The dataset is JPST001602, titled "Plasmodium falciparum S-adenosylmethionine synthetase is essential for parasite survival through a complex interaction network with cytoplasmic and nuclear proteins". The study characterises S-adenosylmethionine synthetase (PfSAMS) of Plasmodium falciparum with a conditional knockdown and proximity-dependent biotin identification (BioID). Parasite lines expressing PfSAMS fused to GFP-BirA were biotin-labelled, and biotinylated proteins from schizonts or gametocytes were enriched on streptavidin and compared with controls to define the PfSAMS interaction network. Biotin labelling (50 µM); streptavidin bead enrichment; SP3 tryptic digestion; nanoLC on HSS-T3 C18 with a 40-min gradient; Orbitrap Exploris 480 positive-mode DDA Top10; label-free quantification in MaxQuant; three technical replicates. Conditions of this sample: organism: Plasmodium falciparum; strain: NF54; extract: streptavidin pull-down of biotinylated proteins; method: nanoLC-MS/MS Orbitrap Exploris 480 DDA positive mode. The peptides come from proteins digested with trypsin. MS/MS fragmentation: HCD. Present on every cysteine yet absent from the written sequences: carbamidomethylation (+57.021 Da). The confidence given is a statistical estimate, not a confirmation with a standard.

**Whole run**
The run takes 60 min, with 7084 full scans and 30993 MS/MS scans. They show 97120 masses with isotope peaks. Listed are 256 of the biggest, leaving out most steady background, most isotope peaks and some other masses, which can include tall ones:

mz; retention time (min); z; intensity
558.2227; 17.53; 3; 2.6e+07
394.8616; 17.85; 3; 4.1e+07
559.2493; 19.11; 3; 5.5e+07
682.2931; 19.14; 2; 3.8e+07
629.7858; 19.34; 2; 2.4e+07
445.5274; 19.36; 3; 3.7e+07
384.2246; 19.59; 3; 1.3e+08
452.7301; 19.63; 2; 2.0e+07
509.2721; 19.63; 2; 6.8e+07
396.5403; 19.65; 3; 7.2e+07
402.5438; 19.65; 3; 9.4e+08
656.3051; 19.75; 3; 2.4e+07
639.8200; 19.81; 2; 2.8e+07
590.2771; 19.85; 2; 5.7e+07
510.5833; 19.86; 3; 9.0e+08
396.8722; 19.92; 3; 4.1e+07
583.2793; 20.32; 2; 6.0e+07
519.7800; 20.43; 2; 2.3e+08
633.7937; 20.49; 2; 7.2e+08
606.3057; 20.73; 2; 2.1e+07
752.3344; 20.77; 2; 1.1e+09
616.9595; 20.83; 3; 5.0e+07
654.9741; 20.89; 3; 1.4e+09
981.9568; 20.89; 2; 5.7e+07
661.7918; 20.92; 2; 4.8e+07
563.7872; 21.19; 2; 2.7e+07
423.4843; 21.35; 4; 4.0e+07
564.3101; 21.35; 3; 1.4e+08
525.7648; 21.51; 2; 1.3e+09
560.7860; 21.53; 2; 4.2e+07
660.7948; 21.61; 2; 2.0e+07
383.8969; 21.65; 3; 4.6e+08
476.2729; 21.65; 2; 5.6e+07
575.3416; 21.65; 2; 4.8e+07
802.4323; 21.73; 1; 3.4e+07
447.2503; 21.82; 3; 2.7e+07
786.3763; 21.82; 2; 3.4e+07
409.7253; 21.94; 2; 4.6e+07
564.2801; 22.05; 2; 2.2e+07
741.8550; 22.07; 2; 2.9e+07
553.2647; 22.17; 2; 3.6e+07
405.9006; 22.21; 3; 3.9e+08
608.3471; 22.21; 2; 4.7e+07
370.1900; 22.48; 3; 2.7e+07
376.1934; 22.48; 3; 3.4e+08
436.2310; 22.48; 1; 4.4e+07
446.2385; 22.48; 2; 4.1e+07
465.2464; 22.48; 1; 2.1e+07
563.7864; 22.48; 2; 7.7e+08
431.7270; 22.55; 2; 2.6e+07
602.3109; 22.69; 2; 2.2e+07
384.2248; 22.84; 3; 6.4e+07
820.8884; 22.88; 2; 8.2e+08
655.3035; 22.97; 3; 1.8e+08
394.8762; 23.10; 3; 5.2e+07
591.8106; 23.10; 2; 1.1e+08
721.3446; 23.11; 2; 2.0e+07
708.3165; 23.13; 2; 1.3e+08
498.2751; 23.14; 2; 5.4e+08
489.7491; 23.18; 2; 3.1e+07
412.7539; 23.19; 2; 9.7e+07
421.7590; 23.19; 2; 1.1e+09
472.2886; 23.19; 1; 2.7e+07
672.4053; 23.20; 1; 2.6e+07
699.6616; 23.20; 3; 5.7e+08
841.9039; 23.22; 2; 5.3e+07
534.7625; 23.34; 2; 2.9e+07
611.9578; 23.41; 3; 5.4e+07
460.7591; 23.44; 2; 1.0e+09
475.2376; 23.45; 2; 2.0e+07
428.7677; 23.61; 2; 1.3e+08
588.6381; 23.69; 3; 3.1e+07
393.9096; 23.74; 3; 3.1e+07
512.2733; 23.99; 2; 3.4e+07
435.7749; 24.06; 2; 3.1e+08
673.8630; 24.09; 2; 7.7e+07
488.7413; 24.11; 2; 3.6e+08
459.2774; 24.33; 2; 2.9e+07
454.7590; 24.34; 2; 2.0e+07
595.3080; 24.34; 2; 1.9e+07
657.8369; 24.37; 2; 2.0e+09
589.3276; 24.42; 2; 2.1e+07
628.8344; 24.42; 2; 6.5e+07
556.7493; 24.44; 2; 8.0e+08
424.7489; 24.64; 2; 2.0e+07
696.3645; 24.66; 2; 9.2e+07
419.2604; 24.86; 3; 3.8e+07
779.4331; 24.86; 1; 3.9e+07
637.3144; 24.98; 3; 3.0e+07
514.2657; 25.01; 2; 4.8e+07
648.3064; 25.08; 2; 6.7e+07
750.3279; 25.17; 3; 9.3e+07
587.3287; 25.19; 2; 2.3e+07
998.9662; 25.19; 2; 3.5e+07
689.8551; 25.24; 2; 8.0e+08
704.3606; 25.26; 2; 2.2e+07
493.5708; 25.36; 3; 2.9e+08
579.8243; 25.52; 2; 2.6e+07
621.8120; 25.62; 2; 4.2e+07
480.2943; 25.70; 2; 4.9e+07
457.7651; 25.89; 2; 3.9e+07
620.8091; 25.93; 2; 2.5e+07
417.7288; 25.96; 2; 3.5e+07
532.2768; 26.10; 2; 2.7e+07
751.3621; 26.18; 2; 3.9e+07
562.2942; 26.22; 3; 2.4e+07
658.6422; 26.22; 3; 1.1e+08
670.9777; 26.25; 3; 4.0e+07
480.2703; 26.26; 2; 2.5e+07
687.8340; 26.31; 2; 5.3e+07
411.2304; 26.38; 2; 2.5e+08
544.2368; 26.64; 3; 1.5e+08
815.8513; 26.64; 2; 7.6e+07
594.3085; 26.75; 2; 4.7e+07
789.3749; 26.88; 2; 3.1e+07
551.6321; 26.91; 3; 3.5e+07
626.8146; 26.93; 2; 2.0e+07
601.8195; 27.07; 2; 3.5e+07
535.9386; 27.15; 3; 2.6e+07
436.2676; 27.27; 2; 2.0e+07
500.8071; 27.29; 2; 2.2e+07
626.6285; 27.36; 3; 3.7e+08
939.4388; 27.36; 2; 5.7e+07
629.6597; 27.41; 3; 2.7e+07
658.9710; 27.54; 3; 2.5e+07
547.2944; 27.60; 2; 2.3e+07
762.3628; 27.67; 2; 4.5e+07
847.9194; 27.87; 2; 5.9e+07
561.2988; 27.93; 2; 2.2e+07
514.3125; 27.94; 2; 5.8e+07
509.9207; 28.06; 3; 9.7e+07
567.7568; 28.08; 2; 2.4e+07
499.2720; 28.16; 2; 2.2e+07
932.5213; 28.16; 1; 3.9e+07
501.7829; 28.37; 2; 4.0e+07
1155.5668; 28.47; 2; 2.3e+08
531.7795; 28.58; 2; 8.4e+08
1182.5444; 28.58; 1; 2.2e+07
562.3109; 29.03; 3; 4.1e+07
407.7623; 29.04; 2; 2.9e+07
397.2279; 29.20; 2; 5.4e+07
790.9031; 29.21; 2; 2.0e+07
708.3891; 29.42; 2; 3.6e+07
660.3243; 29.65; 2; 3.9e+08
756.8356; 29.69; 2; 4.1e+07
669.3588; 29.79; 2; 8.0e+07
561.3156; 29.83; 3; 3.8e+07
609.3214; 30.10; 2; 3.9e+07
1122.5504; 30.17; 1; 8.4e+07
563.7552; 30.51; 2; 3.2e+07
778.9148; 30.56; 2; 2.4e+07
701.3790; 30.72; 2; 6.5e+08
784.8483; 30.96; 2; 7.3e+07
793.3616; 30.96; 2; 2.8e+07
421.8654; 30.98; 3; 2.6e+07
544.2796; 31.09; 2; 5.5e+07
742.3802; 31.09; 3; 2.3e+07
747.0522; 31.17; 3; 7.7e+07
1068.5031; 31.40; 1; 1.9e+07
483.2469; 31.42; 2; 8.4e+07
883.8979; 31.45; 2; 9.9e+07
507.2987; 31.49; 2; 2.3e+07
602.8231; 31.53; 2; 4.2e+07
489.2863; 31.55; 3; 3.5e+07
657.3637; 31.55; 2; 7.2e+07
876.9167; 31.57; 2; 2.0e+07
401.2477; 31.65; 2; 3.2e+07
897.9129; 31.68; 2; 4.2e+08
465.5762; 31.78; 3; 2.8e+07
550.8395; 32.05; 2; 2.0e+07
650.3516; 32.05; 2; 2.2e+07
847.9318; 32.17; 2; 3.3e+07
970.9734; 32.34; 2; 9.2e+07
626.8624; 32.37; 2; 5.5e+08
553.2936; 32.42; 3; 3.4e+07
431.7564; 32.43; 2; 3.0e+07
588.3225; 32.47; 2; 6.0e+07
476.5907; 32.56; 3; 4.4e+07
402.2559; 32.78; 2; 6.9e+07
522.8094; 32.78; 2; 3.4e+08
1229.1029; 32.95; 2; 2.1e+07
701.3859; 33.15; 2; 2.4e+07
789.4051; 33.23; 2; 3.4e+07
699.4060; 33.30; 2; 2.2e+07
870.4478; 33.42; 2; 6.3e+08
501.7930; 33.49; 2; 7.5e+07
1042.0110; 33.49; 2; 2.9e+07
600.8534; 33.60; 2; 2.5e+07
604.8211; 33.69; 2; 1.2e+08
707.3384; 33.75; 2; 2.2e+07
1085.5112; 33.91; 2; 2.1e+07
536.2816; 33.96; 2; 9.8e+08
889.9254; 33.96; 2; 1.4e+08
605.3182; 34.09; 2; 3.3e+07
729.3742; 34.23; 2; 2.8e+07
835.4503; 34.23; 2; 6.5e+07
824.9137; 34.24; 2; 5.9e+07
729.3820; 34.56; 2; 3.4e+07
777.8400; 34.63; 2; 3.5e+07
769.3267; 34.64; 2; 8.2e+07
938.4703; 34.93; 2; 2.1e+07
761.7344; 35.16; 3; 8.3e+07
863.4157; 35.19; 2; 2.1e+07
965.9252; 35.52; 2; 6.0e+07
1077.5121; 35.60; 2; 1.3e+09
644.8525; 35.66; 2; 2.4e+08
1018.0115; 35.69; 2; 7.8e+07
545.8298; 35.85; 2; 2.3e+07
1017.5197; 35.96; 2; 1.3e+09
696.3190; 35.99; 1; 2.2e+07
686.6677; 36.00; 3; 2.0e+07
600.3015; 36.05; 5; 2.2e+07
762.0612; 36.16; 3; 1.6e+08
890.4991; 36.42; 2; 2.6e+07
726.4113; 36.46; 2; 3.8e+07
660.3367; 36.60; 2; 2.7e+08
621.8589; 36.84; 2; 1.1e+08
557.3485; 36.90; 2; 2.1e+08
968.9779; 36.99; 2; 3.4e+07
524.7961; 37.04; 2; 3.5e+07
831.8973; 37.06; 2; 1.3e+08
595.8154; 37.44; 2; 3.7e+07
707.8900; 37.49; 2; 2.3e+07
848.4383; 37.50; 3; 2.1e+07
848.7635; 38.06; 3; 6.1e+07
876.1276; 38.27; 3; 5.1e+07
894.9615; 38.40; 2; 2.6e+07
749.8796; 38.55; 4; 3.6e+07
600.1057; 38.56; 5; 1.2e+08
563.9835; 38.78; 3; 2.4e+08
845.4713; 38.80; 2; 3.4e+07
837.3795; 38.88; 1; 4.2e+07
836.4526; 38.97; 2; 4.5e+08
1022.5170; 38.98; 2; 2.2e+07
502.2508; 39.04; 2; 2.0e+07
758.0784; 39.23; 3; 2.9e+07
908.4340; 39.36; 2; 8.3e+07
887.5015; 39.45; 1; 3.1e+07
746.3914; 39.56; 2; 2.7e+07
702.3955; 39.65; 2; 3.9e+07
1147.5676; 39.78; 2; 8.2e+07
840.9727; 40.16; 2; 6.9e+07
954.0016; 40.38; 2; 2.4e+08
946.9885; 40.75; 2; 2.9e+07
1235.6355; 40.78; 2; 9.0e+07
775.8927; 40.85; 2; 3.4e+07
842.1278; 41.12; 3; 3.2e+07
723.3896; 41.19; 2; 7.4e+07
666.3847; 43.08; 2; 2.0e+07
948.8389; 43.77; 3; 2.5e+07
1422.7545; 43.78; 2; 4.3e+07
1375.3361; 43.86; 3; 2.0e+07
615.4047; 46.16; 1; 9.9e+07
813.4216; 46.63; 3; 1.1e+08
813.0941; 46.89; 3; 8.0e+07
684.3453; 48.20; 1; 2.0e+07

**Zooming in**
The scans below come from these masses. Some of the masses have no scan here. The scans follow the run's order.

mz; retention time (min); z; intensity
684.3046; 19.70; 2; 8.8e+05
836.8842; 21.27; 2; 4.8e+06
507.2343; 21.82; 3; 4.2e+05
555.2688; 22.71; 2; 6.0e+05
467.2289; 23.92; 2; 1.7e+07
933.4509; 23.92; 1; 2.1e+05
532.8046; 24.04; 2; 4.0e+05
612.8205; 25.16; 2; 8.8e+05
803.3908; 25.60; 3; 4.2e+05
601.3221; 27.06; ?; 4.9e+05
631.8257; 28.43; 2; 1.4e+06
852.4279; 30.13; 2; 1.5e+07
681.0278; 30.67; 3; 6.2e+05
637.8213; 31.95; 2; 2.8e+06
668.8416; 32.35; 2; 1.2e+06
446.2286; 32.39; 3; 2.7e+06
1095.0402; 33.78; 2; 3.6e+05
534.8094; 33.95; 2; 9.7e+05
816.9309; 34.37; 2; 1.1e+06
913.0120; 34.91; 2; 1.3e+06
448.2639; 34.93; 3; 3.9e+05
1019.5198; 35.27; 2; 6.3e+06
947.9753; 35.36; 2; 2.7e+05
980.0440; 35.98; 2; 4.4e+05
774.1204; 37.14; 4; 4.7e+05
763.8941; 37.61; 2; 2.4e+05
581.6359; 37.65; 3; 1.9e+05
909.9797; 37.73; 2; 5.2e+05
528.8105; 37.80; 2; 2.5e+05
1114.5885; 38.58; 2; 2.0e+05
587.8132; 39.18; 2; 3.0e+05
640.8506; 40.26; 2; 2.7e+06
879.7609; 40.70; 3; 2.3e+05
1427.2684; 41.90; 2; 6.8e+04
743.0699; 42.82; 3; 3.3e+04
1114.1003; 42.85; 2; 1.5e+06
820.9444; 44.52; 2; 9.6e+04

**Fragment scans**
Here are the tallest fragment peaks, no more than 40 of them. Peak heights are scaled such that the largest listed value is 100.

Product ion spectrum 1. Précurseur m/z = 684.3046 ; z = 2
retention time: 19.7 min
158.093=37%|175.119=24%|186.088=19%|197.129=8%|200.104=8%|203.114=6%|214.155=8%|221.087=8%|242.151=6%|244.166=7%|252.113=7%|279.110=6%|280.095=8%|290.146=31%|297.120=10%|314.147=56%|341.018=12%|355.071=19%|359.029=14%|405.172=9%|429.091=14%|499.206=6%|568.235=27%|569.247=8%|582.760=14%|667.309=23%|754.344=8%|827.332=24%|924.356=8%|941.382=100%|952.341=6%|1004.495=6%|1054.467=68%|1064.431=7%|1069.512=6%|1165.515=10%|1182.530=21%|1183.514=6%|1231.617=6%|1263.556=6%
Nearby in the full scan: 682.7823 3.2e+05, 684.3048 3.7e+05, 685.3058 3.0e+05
First choice: NAQINCVYDDR [secure, 99%]
What each peak is: 158.093 is a2, 175.119 is y1, 186.088 is b2, 200.104 is internal-AQ, 214.155 is internal-QI-CO, 242.151 is internal-QI, 290.146 is y2, 297.120 is b3-NH3, 314.147 is b3, 405.172 is y3, 568.235 is y4, 582.760 is y9-H2O(2+), 667.309 is y5, 827.332 is y6, 924.356 is y7-NH3, 941.382 is y7, 1054.467 is y8, 1165.515 is y9-NH3, 1182.530 is y9

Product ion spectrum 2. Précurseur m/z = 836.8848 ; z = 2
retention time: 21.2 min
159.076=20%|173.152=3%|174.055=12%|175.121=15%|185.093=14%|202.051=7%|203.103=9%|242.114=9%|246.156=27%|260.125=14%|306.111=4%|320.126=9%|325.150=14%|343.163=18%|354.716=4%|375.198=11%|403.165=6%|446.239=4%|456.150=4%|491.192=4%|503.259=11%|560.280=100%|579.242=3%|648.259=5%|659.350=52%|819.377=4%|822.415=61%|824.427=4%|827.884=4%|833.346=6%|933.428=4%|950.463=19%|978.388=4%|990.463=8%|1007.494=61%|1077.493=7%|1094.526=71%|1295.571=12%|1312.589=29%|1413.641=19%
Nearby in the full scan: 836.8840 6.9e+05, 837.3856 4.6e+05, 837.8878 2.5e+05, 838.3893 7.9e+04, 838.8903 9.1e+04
First choice: unassigned

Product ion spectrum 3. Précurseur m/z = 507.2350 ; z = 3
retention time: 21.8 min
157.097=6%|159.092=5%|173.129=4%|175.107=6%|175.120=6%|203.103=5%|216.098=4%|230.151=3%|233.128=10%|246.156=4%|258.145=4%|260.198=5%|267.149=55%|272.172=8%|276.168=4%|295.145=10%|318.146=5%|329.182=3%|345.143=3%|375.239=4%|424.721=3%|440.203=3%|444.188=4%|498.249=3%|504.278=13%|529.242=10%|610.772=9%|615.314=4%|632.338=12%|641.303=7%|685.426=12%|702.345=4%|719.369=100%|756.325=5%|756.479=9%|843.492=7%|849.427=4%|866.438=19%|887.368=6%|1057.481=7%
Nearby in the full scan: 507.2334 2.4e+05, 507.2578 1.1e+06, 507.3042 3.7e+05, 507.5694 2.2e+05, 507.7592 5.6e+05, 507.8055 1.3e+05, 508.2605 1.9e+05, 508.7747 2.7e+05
First choice: TTPYGIMDHEEAR [secure, 99%]
What each peak is: 175.107 is a2, 175.120 is y1, 203.103 is b2, 246.156 is y2, 444.188 is y7(2+), 529.242 is y9(2+), 610.772 is y10(2+), 615.314 is b6-H2O, 641.303 is y5, 756.325 is y6, 887.368 is y7, 1057.481 is y9

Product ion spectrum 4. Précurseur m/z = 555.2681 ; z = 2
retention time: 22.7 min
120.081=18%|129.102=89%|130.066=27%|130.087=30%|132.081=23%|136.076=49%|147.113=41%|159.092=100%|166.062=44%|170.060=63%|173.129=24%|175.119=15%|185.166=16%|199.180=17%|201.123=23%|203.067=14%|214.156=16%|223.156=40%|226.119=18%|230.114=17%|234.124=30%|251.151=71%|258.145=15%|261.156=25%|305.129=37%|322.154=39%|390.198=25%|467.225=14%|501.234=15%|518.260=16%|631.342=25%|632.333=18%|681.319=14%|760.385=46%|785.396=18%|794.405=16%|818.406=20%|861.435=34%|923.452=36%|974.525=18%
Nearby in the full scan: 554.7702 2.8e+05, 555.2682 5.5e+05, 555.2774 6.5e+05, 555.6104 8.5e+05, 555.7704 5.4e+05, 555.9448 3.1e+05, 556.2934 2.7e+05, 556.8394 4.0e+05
First choice: WYELQNEK [secure, 99%]
What each peak is: 129.102 is y1-H2O, 130.087 is y1-NH3, 136.076 is imm Y, 147.113 is y1, 159.092 is imm W, 258.145 is y2-H2O, 322.154 is a2, 390.198 is y3, 501.234 is y4-NH3, 518.260 is y4, 631.342 is y5, 760.385 is y6, 923.452 is y7

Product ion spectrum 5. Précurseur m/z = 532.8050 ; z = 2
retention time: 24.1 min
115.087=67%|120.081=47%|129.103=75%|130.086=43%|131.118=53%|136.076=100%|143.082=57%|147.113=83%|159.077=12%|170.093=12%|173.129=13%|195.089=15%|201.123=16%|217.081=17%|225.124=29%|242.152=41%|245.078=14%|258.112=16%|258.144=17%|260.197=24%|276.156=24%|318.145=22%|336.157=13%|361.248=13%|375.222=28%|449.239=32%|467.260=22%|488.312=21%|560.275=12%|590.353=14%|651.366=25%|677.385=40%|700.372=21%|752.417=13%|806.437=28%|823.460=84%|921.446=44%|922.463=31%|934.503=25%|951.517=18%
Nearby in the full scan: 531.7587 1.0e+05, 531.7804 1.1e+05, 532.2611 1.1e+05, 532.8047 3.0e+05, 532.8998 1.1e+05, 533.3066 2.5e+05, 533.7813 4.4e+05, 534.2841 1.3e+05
First choice: IQATYLVEK [secure, 99%]
What each peak is: 129.103 is y1-H2O, 130.086 is y1-NH3, 136.076 is imm Y, 147.113 is y1, 225.124 is b2-NH3, 242.152 is b2, 258.144 is y2-H2O, 276.156 is y2, 318.145 is internal-ATY-H2O, 336.157 is internal-ATY, 375.222 is y3, 449.239 is internal-ATYL, 467.260 is y8-H2O(2+), 488.312 is y4, 560.275 is b5-NH3, 651.366 is y5, 752.417 is y6, 806.437 is y7-NH3, 823.460 is y7, 934.503 is y8-NH3, 951.517 is y8

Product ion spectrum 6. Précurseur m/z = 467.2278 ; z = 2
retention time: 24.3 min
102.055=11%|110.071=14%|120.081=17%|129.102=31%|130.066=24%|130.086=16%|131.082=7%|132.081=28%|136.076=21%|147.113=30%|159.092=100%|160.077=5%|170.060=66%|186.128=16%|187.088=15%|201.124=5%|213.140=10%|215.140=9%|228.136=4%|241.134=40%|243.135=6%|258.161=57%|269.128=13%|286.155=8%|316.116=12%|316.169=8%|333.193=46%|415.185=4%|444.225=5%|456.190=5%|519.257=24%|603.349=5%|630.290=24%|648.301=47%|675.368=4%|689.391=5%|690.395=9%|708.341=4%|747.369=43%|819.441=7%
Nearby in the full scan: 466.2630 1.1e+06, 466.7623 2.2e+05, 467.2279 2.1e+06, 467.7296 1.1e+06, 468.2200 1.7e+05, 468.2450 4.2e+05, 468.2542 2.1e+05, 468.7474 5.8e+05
First choice: WVEGEWK [secure, 99%]
What each peak is: 102.055 is imm E, 129.102 is y1-H2O, 130.086 is y1-NH3, 147.113 is y1, 159.092 is imm W, 258.161 is a2, 286.155 is b2, 316.116 is internal-EGE, 316.169 is y2-NH3, 333.193 is y2, 415.185 is internal-VEGE, 444.225 is y3-H2O, 519.257 is y4, 630.290 is y5-H2O, 648.301 is y5, 747.369 is y6

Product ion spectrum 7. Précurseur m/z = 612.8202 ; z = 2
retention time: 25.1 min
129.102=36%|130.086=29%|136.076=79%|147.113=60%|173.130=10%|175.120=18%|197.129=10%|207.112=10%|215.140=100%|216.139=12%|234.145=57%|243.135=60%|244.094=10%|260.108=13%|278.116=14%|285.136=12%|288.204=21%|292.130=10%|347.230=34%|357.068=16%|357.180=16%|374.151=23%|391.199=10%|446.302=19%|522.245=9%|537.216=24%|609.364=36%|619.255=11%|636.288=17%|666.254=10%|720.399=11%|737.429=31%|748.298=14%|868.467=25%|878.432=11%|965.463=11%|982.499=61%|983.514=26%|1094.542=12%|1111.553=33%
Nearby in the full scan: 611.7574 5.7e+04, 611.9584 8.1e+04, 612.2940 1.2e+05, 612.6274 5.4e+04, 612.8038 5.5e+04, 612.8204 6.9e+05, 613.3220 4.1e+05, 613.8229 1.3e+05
First choice: IENMQYVISK [secure, 99%]
What each peak is: 129.102 is y1-H2O, 130.086 is y1-NH3, 136.076 is imm Y, 147.113 is y1, 215.140 is a2, 216.139 is y2-H2O, 234.145 is y2, 243.135 is b2, 244.094 is internal-EN, 260.108 is internal-MQ, 292.130 is internal-QY, 347.230 is y3, 357.180 is b3, 374.151 is internal-NMQ, 391.199 is internal-QYV, 446.302 is y4, 522.245 is internal-MQYV, 537.216 is internal-NMQY, 609.364 is y5, 720.399 is y6-NH3, 737.429 is y6, 868.467 is y7, 965.463 is y8-NH3, 982.499 is y8, 1094.542 is y9-NH3, 1111.553 is y9

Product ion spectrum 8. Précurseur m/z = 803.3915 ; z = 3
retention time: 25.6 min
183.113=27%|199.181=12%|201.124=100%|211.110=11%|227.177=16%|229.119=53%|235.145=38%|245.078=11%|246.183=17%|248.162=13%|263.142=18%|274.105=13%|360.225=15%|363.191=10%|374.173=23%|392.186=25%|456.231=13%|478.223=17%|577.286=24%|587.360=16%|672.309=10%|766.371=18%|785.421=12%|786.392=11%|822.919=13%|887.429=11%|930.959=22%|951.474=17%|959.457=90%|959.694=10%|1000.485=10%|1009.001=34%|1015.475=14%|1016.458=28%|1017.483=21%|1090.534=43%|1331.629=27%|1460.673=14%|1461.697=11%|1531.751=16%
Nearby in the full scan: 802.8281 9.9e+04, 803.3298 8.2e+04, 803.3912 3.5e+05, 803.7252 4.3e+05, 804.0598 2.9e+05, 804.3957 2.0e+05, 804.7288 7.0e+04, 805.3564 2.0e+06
First choice: EVYVGSEIAEGEKEEGDNINVK [secure, 99%]
What each peak is: 201.124 is a2, 211.110 is b2-H2O, 229.119 is b2, 235.145 is internal-VY-CO, 246.183 is y2, 263.142 is internal-VY, 274.105 is internal-GSE, 360.225 is y3, 374.173 is b3-H2O, 392.186 is b3, 587.360 is y5, 766.371 is y14(2+), 822.919 is y15(2+), 887.429 is y16(2+), 930.959 is y17(2+), 959.457 is y18(2+), 1000.485 is y19-NH3(2+), 1009.001 is y19(2+), 1016.458 is b19-NH3(2+), 1017.483 is y9, 1090.534 is y20(2+), 1331.629 is y12, 1460.673 is y13, 1531.751 is y14

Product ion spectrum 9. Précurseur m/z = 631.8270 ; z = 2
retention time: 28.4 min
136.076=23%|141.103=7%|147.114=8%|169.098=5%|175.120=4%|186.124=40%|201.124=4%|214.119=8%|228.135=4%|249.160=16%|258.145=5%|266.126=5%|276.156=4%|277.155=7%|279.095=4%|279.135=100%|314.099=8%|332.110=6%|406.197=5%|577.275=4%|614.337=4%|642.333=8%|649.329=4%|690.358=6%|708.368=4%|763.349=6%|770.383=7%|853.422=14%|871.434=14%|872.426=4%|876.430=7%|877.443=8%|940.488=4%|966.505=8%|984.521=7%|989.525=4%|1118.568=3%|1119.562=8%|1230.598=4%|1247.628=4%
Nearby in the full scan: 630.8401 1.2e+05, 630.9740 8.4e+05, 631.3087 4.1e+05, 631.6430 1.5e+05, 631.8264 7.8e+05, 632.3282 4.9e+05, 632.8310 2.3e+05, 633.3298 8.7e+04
First choice: YIEVHQTLPY [secure, 99%]
What each peak is: 136.076 is imm Y, 249.160 is a2, 266.126 is internal-HQ, 277.155 is b2, 279.135 is y2, 406.197 is b3, 642.333 is b5, 770.383 is b6, 853.422 is b7-H2O, 871.434 is b7, 966.505 is b8-H2O, 984.521 is b8

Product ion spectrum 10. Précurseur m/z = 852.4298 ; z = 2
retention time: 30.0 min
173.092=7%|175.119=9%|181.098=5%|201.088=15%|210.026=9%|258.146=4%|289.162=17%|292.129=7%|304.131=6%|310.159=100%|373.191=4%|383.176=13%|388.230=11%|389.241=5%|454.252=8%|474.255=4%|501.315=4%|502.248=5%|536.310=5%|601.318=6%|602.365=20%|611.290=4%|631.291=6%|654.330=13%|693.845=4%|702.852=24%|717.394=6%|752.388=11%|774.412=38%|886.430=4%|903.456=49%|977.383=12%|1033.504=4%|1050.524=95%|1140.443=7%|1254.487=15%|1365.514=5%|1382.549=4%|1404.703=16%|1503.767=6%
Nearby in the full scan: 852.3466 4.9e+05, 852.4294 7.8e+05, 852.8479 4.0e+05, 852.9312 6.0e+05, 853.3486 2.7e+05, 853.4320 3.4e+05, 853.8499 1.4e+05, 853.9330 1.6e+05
First choice: AEVK[Biotin]FEGDTLVNR [probable, 90%]
What each peak is: 173.092 is a2, 175.119 is y1, 201.088 is b2, 289.162 is y2, 388.230 is y3, 454.252 is internal-VK[Biotin], 474.255 is internal-K[Biotin]F-CO, 501.315 is y4, 502.248 is internal-K[Biotin]F, 601.318 is internal-VK[Biotin]F, 602.365 is y5, 631.291 is internal-K[Biotin]FE, 654.330 is b4, 693.845 is y10-H2O(2+), 702.852 is y10(2+), 717.394 is y6, 752.388 is y11(2+), 774.412 is y7, 886.430 is y8-NH3, 903.456 is y8, 1033.504 is y9-NH3, 1050.524 is y9, 1404.703 is y10, 1503.767 is y11

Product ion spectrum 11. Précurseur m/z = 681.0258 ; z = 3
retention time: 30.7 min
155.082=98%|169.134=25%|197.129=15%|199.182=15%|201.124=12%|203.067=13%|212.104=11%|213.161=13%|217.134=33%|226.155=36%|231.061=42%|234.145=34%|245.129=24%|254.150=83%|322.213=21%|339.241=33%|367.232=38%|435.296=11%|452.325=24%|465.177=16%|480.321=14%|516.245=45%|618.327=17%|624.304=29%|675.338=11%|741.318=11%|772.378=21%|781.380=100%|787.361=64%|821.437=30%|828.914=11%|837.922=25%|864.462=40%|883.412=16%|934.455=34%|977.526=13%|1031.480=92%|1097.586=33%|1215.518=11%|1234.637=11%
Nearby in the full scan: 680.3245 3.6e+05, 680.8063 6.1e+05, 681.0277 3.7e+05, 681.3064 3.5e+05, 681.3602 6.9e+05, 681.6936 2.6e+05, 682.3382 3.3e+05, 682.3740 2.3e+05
First choice: none found

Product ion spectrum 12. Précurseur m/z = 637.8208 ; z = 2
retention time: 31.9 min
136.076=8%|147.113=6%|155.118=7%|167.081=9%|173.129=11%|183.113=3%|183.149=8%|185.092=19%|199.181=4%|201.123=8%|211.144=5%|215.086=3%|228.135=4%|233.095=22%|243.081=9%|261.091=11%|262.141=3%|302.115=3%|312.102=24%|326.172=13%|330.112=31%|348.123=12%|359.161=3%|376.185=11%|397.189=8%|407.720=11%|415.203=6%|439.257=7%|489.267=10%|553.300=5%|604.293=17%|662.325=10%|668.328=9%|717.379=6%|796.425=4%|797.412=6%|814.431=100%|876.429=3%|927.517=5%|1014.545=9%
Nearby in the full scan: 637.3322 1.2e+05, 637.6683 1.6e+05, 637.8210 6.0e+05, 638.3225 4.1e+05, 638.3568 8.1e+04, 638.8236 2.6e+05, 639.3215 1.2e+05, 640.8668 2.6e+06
First choice: EMSIPIDLNDK [secure, 99%]
What each peak is: 147.113 is y1, 173.129 is internal-SI-CO, 183.113 is internal-SI-H2O, 183.149 is internal-IP-CO, 201.123 is internal-SI, 211.144 is internal-IP, 228.135 is internal-LN, 233.095 is a2, 243.081 is b2-H2O, 261.091 is b2, 262.141 is y2, 326.172 is internal-PID, 330.112 is b3-H2O, 348.123 is b3, 359.161 is y3-NH3, 376.185 is y3, 407.720 is y7(2+), 439.257 is internal-IPID, 489.267 is y4, 553.300 is internal-PIDLN, 604.293 is y5, 668.328 is internal-PIDLND, 717.379 is y6, 796.425 is y7-H2O, 797.412 is y7-NH3, 814.431 is y7, 927.517 is y8, 1014.545 is y9

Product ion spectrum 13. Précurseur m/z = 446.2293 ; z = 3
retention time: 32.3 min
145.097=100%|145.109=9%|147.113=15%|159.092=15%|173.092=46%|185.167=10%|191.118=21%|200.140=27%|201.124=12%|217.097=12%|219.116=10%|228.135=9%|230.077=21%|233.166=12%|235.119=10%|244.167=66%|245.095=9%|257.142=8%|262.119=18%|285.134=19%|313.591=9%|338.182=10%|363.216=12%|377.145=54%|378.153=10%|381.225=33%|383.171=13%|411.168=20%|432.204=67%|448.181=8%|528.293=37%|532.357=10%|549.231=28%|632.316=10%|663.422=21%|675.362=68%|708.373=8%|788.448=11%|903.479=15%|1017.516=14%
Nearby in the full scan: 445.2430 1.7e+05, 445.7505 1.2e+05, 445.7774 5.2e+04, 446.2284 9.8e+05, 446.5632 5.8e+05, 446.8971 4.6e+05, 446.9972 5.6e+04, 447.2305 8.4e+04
First choice: TAFNDIFFHPK [secure, 99%]
What each peak is: 145.097 is a2, 147.113 is y1, 173.092 is b2, 191.118 is y3(2+), 230.077 is internal-ND, 235.119 is internal-HP, 244.167 is y2, 257.142 is internal-FH-CO, 262.119 is internal-FN, 285.134 is internal-FH, 338.182 is y5(2+), 363.216 is y3-H2O, 377.145 is internal-FND, 381.225 is y3, 432.204 is internal-FFH, 448.181 is internal-AFND, 528.293 is y4, 549.231 is b5, 675.362 is y5, 788.448 is y6, 903.479 is y7, 1017.516 is y8

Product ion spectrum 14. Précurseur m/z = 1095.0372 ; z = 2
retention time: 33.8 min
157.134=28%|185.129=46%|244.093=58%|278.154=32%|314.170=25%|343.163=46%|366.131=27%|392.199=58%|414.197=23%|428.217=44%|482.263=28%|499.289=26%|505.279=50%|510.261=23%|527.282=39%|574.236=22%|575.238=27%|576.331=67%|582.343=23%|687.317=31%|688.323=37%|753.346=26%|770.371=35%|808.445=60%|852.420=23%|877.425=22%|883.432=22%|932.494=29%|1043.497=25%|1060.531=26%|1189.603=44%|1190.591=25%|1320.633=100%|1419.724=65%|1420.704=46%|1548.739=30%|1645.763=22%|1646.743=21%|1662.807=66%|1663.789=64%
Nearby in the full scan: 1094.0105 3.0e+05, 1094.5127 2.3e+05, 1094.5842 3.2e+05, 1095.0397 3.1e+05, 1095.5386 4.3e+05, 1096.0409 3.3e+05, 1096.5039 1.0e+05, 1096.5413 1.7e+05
First choice: LAENVNEVMEQNELALNMK [secure, 99%]
What each peak is: 157.134 is a2, 185.129 is b2, 244.093 is internal-EN, 278.154 is y2, 314.170 is b3, 343.163 is internal-ENV, 392.199 is y3, 414.197 is internal-AENV, 428.217 is b4, 499.289 is a5, 505.279 is y4, 510.261 is b5-NH3, 527.282 is b5, 753.346 is b7-NH3, 770.371 is b7, 852.420 is b8-NH3, 932.494 is y8, 1060.531 is y9, 1189.603 is y10, 1320.633 is y11, 1419.724 is y12, 1548.739 is y13, 1645.763 is y14-NH3, 1662.807 is y14

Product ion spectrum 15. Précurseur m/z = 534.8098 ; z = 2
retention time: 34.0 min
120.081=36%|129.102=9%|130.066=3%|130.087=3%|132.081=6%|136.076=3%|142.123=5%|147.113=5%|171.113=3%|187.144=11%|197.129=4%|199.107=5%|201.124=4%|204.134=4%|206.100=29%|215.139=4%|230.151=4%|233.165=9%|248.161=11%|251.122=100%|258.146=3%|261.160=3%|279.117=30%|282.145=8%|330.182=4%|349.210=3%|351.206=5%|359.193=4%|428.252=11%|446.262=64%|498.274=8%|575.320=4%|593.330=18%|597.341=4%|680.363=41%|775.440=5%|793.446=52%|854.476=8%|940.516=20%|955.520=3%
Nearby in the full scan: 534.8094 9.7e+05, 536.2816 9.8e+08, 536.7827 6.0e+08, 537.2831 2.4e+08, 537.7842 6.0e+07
First choice: LTSGIVFFGK [secure, 99%]
What each peak is: 120.081 is imm F, 129.102 is y1-H2O, 130.087 is y1-NH3, 147.113 is y1, 187.144 is a2, 197.129 is b2-H2O, 204.134 is y2, 215.139 is b2, 351.206 is y3, 359.193 is b4, 498.274 is y4, 597.341 is y5, 854.476 is y8, 955.520 is y9

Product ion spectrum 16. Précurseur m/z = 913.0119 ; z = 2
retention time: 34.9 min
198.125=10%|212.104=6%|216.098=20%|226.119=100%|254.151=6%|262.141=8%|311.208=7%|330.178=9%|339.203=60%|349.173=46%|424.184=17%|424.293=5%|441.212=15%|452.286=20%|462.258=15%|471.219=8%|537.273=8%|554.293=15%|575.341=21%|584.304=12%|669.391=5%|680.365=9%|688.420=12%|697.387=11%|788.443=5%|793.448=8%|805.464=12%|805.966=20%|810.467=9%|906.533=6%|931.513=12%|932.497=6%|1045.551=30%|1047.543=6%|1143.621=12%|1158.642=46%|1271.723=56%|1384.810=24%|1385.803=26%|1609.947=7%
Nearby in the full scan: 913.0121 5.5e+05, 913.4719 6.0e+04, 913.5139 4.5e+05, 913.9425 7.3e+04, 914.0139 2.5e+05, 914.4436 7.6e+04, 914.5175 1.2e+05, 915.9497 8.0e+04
First choice: TNPQIILNNEILISDK [secure, 99%]
What each peak is: 198.125 is internal-PQ-CO, 212.104 is internal-NP, 216.098 is b2, 226.119 is internal-PQ, 262.141 is y2, 339.203 is internal-PQI, 349.173 is y3, 424.184 is b4-NH3, 441.212 is b4, 452.286 is internal-PQII, 462.258 is y4, 471.219 is internal-LNNE, 537.273 is b5-NH3, 554.293 is b5, 575.341 is y5, 688.420 is y6, 805.464 is y14(2+), 805.966 is y14(2+)+i, 931.513 is y8, 1045.551 is y9, 1158.642 is y10, 1271.723 is y11, 1384.810 is y12, 1385.803 is y12+i

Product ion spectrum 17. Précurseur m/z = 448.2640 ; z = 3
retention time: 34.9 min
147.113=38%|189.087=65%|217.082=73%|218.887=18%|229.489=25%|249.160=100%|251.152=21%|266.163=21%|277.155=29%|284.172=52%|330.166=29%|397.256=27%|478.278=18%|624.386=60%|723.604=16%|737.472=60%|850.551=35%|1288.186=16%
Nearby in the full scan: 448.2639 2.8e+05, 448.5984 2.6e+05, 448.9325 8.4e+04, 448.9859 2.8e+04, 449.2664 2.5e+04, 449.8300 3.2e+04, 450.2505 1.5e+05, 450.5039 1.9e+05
First choice: YISEIINILHK [secure, 99%]
What each peak is: 147.113 is y1, 189.087 is internal-SE-CO, 217.082 is internal-SE, 249.160 is a2, 251.152 is internal-LH, 266.163 is y2-H2O, 277.155 is b2, 284.172 is y2, 330.166 is internal-ISE, 397.256 is y3, 478.278 is internal-NILH, 624.386 is y5, 737.472 is y6, 850.551 is y7

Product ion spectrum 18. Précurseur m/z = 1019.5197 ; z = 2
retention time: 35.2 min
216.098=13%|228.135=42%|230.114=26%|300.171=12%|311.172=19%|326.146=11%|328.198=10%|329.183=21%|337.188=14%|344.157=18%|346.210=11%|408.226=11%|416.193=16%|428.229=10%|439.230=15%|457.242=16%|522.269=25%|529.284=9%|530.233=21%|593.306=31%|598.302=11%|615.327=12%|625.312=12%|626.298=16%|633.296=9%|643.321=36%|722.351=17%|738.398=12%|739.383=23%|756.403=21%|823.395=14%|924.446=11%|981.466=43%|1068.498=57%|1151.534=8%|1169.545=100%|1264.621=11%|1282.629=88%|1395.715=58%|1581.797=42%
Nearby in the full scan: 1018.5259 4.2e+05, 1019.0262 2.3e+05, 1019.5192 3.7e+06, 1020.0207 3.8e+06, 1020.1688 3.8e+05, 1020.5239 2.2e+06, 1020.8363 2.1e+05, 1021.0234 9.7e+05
First choice: no peptide assigned

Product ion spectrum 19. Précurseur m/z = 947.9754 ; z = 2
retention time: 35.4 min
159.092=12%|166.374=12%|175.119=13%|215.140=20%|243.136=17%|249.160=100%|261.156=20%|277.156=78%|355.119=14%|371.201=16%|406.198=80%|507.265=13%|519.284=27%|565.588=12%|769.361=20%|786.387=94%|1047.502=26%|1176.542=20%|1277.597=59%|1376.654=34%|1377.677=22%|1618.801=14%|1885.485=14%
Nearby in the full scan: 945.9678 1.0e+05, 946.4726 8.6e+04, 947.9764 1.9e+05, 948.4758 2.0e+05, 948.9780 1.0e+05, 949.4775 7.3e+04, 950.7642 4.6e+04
First choice: YIEIVTENFPNWQNK [secure, 99%]
What each peak is: 159.092 is imm W, 215.140 is internal-IE-CO, 243.136 is internal-IE, 249.160 is a2, 261.156 is y2, 277.156 is b2, 406.198 is b3, 519.284 is b4, 769.361 is y6-NH3, 786.387 is y6, 1047.502 is y8, 1176.542 is y9, 1277.597 is y10, 1376.654 is y11, 1618.801 is y13

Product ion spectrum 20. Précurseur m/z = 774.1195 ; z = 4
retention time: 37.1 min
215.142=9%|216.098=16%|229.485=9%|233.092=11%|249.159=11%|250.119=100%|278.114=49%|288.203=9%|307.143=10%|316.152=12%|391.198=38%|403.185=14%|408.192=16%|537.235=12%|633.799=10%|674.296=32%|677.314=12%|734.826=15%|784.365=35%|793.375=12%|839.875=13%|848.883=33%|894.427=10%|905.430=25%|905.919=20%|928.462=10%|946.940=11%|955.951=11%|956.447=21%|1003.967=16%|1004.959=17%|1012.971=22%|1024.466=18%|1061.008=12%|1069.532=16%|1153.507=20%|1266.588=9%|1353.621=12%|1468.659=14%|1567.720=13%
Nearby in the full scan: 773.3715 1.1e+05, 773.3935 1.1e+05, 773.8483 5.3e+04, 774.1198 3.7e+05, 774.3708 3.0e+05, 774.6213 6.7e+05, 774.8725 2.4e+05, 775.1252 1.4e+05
First choice: NYISSLDYLNTLEVDSLENHVHETCK [secure, 99%]
What each peak is: 216.098 is internal-NT, 250.119 is a2, 278.114 is b2, 307.143 is y2, 316.152 is internal-SLD, 391.198 is b3, 403.185 is internal-SSLD, 408.192 is y3, 537.235 is y4, 633.799 is y10(2+), 674.296 is y5, 677.314 is y11(2+), 734.826 is y12(2+), 784.365 is y13(2+), 793.375 is b7, 839.875 is y14-H2O(2+), 848.883 is y14(2+), 905.430 is y15(2+), 946.940 is y16-H2O(2+), 955.951 is y16(2+), 956.447 is b8, 1003.967 is y17-H2O(2+), 1012.971 is y17(2+), 1024.466 is y8, 1061.008 is y18-NH3(2+), 1069.532 is b9, 1153.507 is y9, 1266.588 is y10, 1353.621 is y11, 1468.659 is y12, 1567.720 is y13

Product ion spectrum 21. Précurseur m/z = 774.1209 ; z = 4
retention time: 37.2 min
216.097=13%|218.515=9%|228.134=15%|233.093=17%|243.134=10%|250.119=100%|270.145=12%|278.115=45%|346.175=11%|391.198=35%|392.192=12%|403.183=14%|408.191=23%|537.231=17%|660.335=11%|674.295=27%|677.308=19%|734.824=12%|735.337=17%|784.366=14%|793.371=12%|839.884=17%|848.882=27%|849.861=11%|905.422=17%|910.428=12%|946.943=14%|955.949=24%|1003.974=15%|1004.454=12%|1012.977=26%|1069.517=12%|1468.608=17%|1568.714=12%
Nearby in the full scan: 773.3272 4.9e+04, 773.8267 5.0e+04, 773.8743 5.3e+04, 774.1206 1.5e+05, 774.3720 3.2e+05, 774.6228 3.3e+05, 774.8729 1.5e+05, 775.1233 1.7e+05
The same precursor as scan 20 and at about the same time. The peaks in common include scan 20's y5, y11(2+), y12(2+), y13(2+), y14(2+), y15(2+), y16(2+) and y17(2+).
First choice: NYISSLDYLNTLEVDSLENHVHETCK [secure, 99%]
What each peak is: 216.097 is internal-NT, 228.134 is internal-LN, 243.134 is internal-LE, 250.119 is a2, 278.115 is b2, 391.198 is b3, 403.183 is internal-SSLD, 408.191 is y3, 537.231 is y4, 660.335 is b6-H2O, 674.295 is y5, 677.308 is y11(2+), 734.824 is y12(2+), 784.366 is y13(2+), 793.371 is b7, 839.884 is y14-H2O(2+), 848.882 is y14(2+), 905.422 is y15(2+), 910.428 is y7, 946.943 is y16-H2O(2+), 955.949 is y16(2+), 1003.974 is y17-H2O(2+), 1004.454 is y17-NH3(2+), 1012.977 is y17(2+), 1069.517 is b9

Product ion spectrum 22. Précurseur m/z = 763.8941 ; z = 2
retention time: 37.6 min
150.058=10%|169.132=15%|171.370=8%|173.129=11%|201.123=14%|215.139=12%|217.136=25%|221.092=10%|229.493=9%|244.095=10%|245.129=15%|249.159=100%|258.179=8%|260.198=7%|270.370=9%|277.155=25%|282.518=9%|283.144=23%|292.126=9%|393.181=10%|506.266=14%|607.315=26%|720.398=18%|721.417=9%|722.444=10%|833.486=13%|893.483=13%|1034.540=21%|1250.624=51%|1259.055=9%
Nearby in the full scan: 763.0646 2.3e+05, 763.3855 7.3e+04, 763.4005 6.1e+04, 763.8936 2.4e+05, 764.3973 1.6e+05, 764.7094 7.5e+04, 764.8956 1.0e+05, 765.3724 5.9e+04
First choice: YLSESNLLTLMDK [secure, 99%]
What each peak is: 173.129 is internal-LS-CO, 201.123 is internal-LS, 215.139 is internal-LT, 249.159 is a2, 277.155 is b2, 393.181 is y3, 506.266 is y4, 607.315 is y5, 720.398 is y6, 833.486 is y7, 1034.540 is y9, 1250.624 is y11

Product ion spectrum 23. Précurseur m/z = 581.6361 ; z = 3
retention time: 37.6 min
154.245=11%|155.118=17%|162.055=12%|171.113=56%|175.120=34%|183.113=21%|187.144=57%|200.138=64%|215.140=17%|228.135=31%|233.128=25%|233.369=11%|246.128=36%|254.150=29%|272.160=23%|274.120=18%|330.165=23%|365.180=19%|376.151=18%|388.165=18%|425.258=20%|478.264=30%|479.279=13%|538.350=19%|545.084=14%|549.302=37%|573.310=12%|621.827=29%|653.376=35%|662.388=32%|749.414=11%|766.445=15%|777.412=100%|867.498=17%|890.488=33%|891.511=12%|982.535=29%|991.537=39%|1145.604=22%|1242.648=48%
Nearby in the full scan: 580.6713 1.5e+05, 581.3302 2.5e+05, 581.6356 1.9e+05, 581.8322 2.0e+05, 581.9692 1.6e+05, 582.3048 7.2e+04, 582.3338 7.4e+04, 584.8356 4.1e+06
First choice: NLCIPYDTLDILHR [secure, 99%]
What each peak is: 175.120 is y1, 200.138 is a2, 228.135 is b2, 330.165 is internal-DTL, 376.151 is internal-PYD, 388.165 is b3, 425.258 is y3, 538.350 is y4, 573.310 is y9(2+), 621.827 is y10(2+), 653.376 is y5, 766.445 is y6, 867.498 is y7, 982.535 is y8, 1145.604 is y9, 1242.648 is y10

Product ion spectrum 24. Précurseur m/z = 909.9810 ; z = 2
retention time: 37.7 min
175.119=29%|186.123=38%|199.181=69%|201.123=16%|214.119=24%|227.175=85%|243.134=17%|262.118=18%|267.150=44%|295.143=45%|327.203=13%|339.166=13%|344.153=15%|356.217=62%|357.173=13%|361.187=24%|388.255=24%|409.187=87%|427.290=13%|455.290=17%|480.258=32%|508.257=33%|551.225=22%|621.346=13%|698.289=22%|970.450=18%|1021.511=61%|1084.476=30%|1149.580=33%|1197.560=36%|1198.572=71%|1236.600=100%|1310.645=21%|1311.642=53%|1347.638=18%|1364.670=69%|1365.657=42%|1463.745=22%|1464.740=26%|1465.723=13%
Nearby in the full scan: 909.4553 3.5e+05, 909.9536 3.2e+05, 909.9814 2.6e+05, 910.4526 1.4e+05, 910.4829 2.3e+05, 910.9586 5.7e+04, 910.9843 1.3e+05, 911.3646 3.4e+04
First choice: LLEVQSQLPIFTCDR [secure, 99%]
What each peak is: 175.119 is y1, 199.181 is a2, 227.175 is b2, 243.134 is internal-LE, 356.217 is b3, 427.290 is a4, 455.290 is b4, 551.225 is y4, 698.289 is y5, 1021.511 is y8, 1149.580 is y9, 1236.600 is y10, 1347.638 is y11-NH3, 1364.670 is y11, 1463.745 is y12, 1464.740 is y12+i
Likely interfering peptide: FFNVIIDTDDSYLQK, charge 2, m/z 909.45; its peaks: 295.143 is b2, 388.255 is y3, 409.187 is b3, 508.257 is b4, 1084.476 is y9, 1197.560 is y10, 1310.645 is y11

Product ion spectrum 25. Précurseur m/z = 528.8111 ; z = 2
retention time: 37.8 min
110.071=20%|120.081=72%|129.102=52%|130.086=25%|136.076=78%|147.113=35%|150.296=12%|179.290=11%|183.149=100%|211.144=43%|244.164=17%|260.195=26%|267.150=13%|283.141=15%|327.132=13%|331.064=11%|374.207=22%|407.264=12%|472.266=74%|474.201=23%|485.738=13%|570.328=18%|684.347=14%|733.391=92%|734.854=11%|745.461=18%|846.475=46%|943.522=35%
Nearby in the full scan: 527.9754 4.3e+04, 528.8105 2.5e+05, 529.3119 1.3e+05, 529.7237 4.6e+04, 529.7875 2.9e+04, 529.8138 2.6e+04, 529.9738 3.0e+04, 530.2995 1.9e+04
First choice: IPIYYFLK [secure, 99%]
What each peak is: 120.081 is imm F, 129.102 is y1-H2O, 130.086 is y1-NH3, 136.076 is imm Y, 147.113 is y1, 183.149 is a2, 211.144 is b2, 260.195 is y2, 327.132 is internal-YY, 374.207 is internal-PIY, 407.264 is y3, 472.266 is y7(2+), 474.201 is internal-YYF, 570.328 is y4, 733.391 is y5, 846.475 is y6, 943.522 is y7

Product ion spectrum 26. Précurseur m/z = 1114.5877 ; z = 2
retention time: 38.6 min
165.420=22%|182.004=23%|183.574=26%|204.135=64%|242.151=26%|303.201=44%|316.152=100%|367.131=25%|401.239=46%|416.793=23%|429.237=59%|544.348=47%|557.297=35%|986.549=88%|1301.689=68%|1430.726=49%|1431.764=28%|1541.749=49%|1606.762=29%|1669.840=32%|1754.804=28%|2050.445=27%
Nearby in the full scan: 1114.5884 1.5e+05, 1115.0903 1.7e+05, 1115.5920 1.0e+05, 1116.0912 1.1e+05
First choice: ISDILQQESDLN[Deamidated]DIVQLVGK [favoured, 80%]; else other [outside chance, 20%]
What each peak is: 204.135 is y2, 242.151 is internal-LQ, 303.201 is y3, 316.152 is b3, 401.239 is a4, 429.237 is b4, 544.348 is y5, 986.549 is y9, 1301.689 is y12, 1430.726 is y13, 1541.749 is y14-NH3, 1669.840 is y15-NH3

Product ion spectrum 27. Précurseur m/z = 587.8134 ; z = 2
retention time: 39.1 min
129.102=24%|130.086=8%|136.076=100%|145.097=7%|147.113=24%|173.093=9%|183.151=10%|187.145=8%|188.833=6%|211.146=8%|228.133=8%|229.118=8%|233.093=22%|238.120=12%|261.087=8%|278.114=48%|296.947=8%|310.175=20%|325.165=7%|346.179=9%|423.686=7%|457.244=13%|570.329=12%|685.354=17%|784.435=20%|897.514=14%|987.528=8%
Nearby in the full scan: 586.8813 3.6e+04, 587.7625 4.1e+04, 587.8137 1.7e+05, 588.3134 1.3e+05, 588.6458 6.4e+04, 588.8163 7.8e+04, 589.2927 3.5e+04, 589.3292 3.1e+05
First choice: YNIVDLFYK [secure, 99%]
What each peak is: 129.102 is y1-H2O, 130.086 is y1-NH3, 136.076 is imm Y, 147.113 is y1, 228.133 is internal-NI, 229.118 is internal-DL, 261.087 is b2-NH3, 278.114 is b2, 310.175 is y2, 457.244 is y3, 570.329 is y4, 685.354 is y5, 784.435 is y6, 897.514 is y7

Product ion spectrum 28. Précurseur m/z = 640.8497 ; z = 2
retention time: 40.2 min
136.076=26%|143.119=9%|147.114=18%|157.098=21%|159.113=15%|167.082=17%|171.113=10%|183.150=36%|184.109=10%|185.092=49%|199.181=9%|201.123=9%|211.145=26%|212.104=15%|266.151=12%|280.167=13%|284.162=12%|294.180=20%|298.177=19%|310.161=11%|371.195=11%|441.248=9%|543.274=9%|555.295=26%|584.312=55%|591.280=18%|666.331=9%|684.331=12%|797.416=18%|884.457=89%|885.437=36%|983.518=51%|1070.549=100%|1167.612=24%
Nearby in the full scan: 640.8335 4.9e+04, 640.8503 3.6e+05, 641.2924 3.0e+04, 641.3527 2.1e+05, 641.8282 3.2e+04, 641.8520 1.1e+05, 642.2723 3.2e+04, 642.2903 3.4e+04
First choice: LPSVSLENFFK [secure, 99%]
What each peak is: 147.114 is y1, 157.098 is internal-PS-CO, 167.082 is internal-PS-H2O, 183.150 is a2, 185.092 is internal-PS, 201.123 is internal-SL, 211.145 is b2, 266.151 is internal-PSV-H2O, 280.167 is b3-H2O, 284.162 is internal-PSV, 294.180 is y2, 298.177 is b3, 371.195 is internal-PSVS, 441.248 is y3, 555.295 is y4, 584.312 is y10(2+), 666.331 is y5-H2O, 684.331 is y5, 797.416 is y6, 884.457 is y7, 983.518 is y8, 1070.549 is y9, 1167.612 is y10

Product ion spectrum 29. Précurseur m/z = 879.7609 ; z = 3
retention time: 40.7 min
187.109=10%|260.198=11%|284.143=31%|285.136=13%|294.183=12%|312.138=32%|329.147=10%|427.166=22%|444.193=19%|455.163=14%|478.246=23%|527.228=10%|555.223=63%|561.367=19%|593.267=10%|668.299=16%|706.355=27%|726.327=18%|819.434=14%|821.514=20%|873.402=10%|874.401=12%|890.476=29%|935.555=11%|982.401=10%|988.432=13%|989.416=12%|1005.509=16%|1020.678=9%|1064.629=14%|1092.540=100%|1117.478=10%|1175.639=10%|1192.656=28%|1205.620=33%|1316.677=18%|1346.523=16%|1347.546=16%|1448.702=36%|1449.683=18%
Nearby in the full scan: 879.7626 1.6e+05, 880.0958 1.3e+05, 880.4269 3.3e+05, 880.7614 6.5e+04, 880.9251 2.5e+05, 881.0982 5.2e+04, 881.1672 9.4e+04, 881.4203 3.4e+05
First choice: HFVNNNFDENDVEQNFLSTLIK [secure, 99%]
What each peak is: 260.198 is y2, 285.136 is b2, 329.147 is internal-NDV, 561.367 is y5, 726.327 is b6, 821.514 is y7, 873.402 is b7, 935.555 is y8, 982.401 is b16(2+), 988.432 is b8, 1117.478 is b9, 1175.639 is y10-NH3, 1192.656 is y10, 1346.523 is b11

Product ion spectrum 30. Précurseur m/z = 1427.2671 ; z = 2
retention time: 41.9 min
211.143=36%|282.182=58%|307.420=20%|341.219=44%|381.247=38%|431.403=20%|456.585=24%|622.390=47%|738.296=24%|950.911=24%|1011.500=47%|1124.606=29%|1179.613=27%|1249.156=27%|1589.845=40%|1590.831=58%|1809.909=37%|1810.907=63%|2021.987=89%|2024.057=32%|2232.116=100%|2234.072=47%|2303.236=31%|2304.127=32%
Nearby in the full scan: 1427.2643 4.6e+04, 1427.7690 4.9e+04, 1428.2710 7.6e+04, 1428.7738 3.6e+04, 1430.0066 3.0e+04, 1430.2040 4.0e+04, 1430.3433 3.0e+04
First choice: VIQPLAPIPDGYPELASVNFGNSTVVR [uncertain, 60%]; else other [uncertain, 40%]
What each peak is: 211.143 is internal-PL, 282.182 is internal-PLA, 341.219 is b3, 622.390 is b6, 1011.500 is y19(2+), 1179.613 is y11, 1589.845 is y15, 1809.909 is y17, 1810.907 is y17+i, 2021.987 is y19, 2232.116 is y21

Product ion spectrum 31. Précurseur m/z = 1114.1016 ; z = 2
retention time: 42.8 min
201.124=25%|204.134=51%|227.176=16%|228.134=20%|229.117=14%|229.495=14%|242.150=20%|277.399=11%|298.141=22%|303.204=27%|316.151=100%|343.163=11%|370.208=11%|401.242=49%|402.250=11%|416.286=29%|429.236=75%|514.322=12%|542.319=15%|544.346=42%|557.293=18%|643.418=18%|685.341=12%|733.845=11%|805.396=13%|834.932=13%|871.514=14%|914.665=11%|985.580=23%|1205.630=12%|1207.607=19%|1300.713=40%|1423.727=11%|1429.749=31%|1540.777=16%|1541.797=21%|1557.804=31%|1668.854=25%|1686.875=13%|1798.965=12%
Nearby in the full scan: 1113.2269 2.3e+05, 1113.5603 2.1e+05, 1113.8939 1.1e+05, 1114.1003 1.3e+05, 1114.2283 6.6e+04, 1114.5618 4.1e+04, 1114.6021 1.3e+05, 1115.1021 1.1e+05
First choice: ISDILQQESDLNDIVQLVGK [secure, 99%]
What each peak is: 201.124 is b2, 204.134 is y2, 227.176 is internal-IL, 228.134 is internal-LN, 229.117 is internal-DI, 242.150 is internal-LQ, 298.141 is b3-H2O, 303.204 is y3, 316.151 is b3, 343.163 is internal-DLN, 370.208 is internal-LQQ, 401.242 is a4, 416.286 is y4, 429.236 is b4, 514.322 is a5, 542.319 is b5, 544.346 is y5, 643.418 is y6, 834.932 is y15-NH3(2+), 871.514 is y8, 985.580 is y9, 1300.713 is y12, 1429.749 is y13, 1540.777 is y14-NH3, 1557.804 is y14, 1668.854 is y15-NH3, 1798.965 is y16

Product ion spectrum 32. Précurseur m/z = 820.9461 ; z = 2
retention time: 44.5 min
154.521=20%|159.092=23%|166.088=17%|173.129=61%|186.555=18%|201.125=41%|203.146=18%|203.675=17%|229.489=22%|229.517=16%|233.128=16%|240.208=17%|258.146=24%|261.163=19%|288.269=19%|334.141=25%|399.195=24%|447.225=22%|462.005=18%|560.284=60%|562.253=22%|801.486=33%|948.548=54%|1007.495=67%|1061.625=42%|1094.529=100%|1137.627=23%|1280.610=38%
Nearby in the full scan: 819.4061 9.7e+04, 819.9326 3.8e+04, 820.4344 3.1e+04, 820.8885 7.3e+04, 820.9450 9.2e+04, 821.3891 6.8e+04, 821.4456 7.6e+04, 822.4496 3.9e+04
First choice: SLDTYIFGELILEK [probable, 90%]
What each peak is: 173.129 is a2, 201.125 is b2, 258.146 is y2-H2O, 334.141 is internal-FGE, 399.195 is b4-H2O, 447.225 is internal-IFGE, 562.253 is b5-H2O, 801.486 is y7, 948.548 is y8, 1061.625 is y9

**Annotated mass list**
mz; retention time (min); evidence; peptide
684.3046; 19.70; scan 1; NAQINCVYDDR
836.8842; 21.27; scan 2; unassigned
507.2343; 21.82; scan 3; TTPYGIMDHEEAR
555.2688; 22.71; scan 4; WYELQNEK
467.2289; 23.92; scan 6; WVEGEWK
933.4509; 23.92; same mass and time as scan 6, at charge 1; WVEGEWK
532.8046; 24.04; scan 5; IQATYLVEK
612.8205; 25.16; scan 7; IENMQYVISK
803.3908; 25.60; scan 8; EVYVGSEIAEGEKEEGDNINVK
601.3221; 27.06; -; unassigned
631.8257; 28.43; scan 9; YIEVHQTLPY
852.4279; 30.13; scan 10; AEVK[Biotin]FEGDTLVNR
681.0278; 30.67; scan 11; unassigned
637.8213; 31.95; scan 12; EMSIPIDLNDK
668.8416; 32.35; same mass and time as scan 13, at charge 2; TAFNDIFFHPK
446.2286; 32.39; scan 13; TAFNDIFFHPK
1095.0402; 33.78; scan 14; LAENVNEVMEQNELALNMK
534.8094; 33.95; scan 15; LTSGIVFFGK
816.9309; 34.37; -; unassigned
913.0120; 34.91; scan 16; TNPQIILNNEILISDK
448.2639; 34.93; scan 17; YISEIINILHK
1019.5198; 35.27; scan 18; unassigned
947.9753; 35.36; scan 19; YIEIVTENFPNWQNK
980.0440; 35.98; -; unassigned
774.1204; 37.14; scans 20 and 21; NYISSLDYLNTLEVDSLENHVHETCK
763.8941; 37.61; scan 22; YLSESNLLTLMDK
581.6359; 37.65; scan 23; NLCIPYDTLDILHR
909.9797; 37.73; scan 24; LLEVQSQLPIFTCDR
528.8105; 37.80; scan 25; IPIYYFLK
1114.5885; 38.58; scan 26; ISDILQQESDLN[Deamidated]DIVQLVGK (uncertain)
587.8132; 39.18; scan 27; YNIVDLFYK
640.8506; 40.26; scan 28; LPSVSLENFFK
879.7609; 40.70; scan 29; HFVNNNFDENDVEQNFLSTLIK
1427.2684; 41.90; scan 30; VIQPLAPIPDGYPELASVNFGNSTVVR (uncertain)
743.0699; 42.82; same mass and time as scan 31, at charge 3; ISDILQQESDLNDIVQLVGK
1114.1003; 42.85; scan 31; ISDILQQESDLNDIVQLVGK
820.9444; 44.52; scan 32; SLDTYIFGELILEK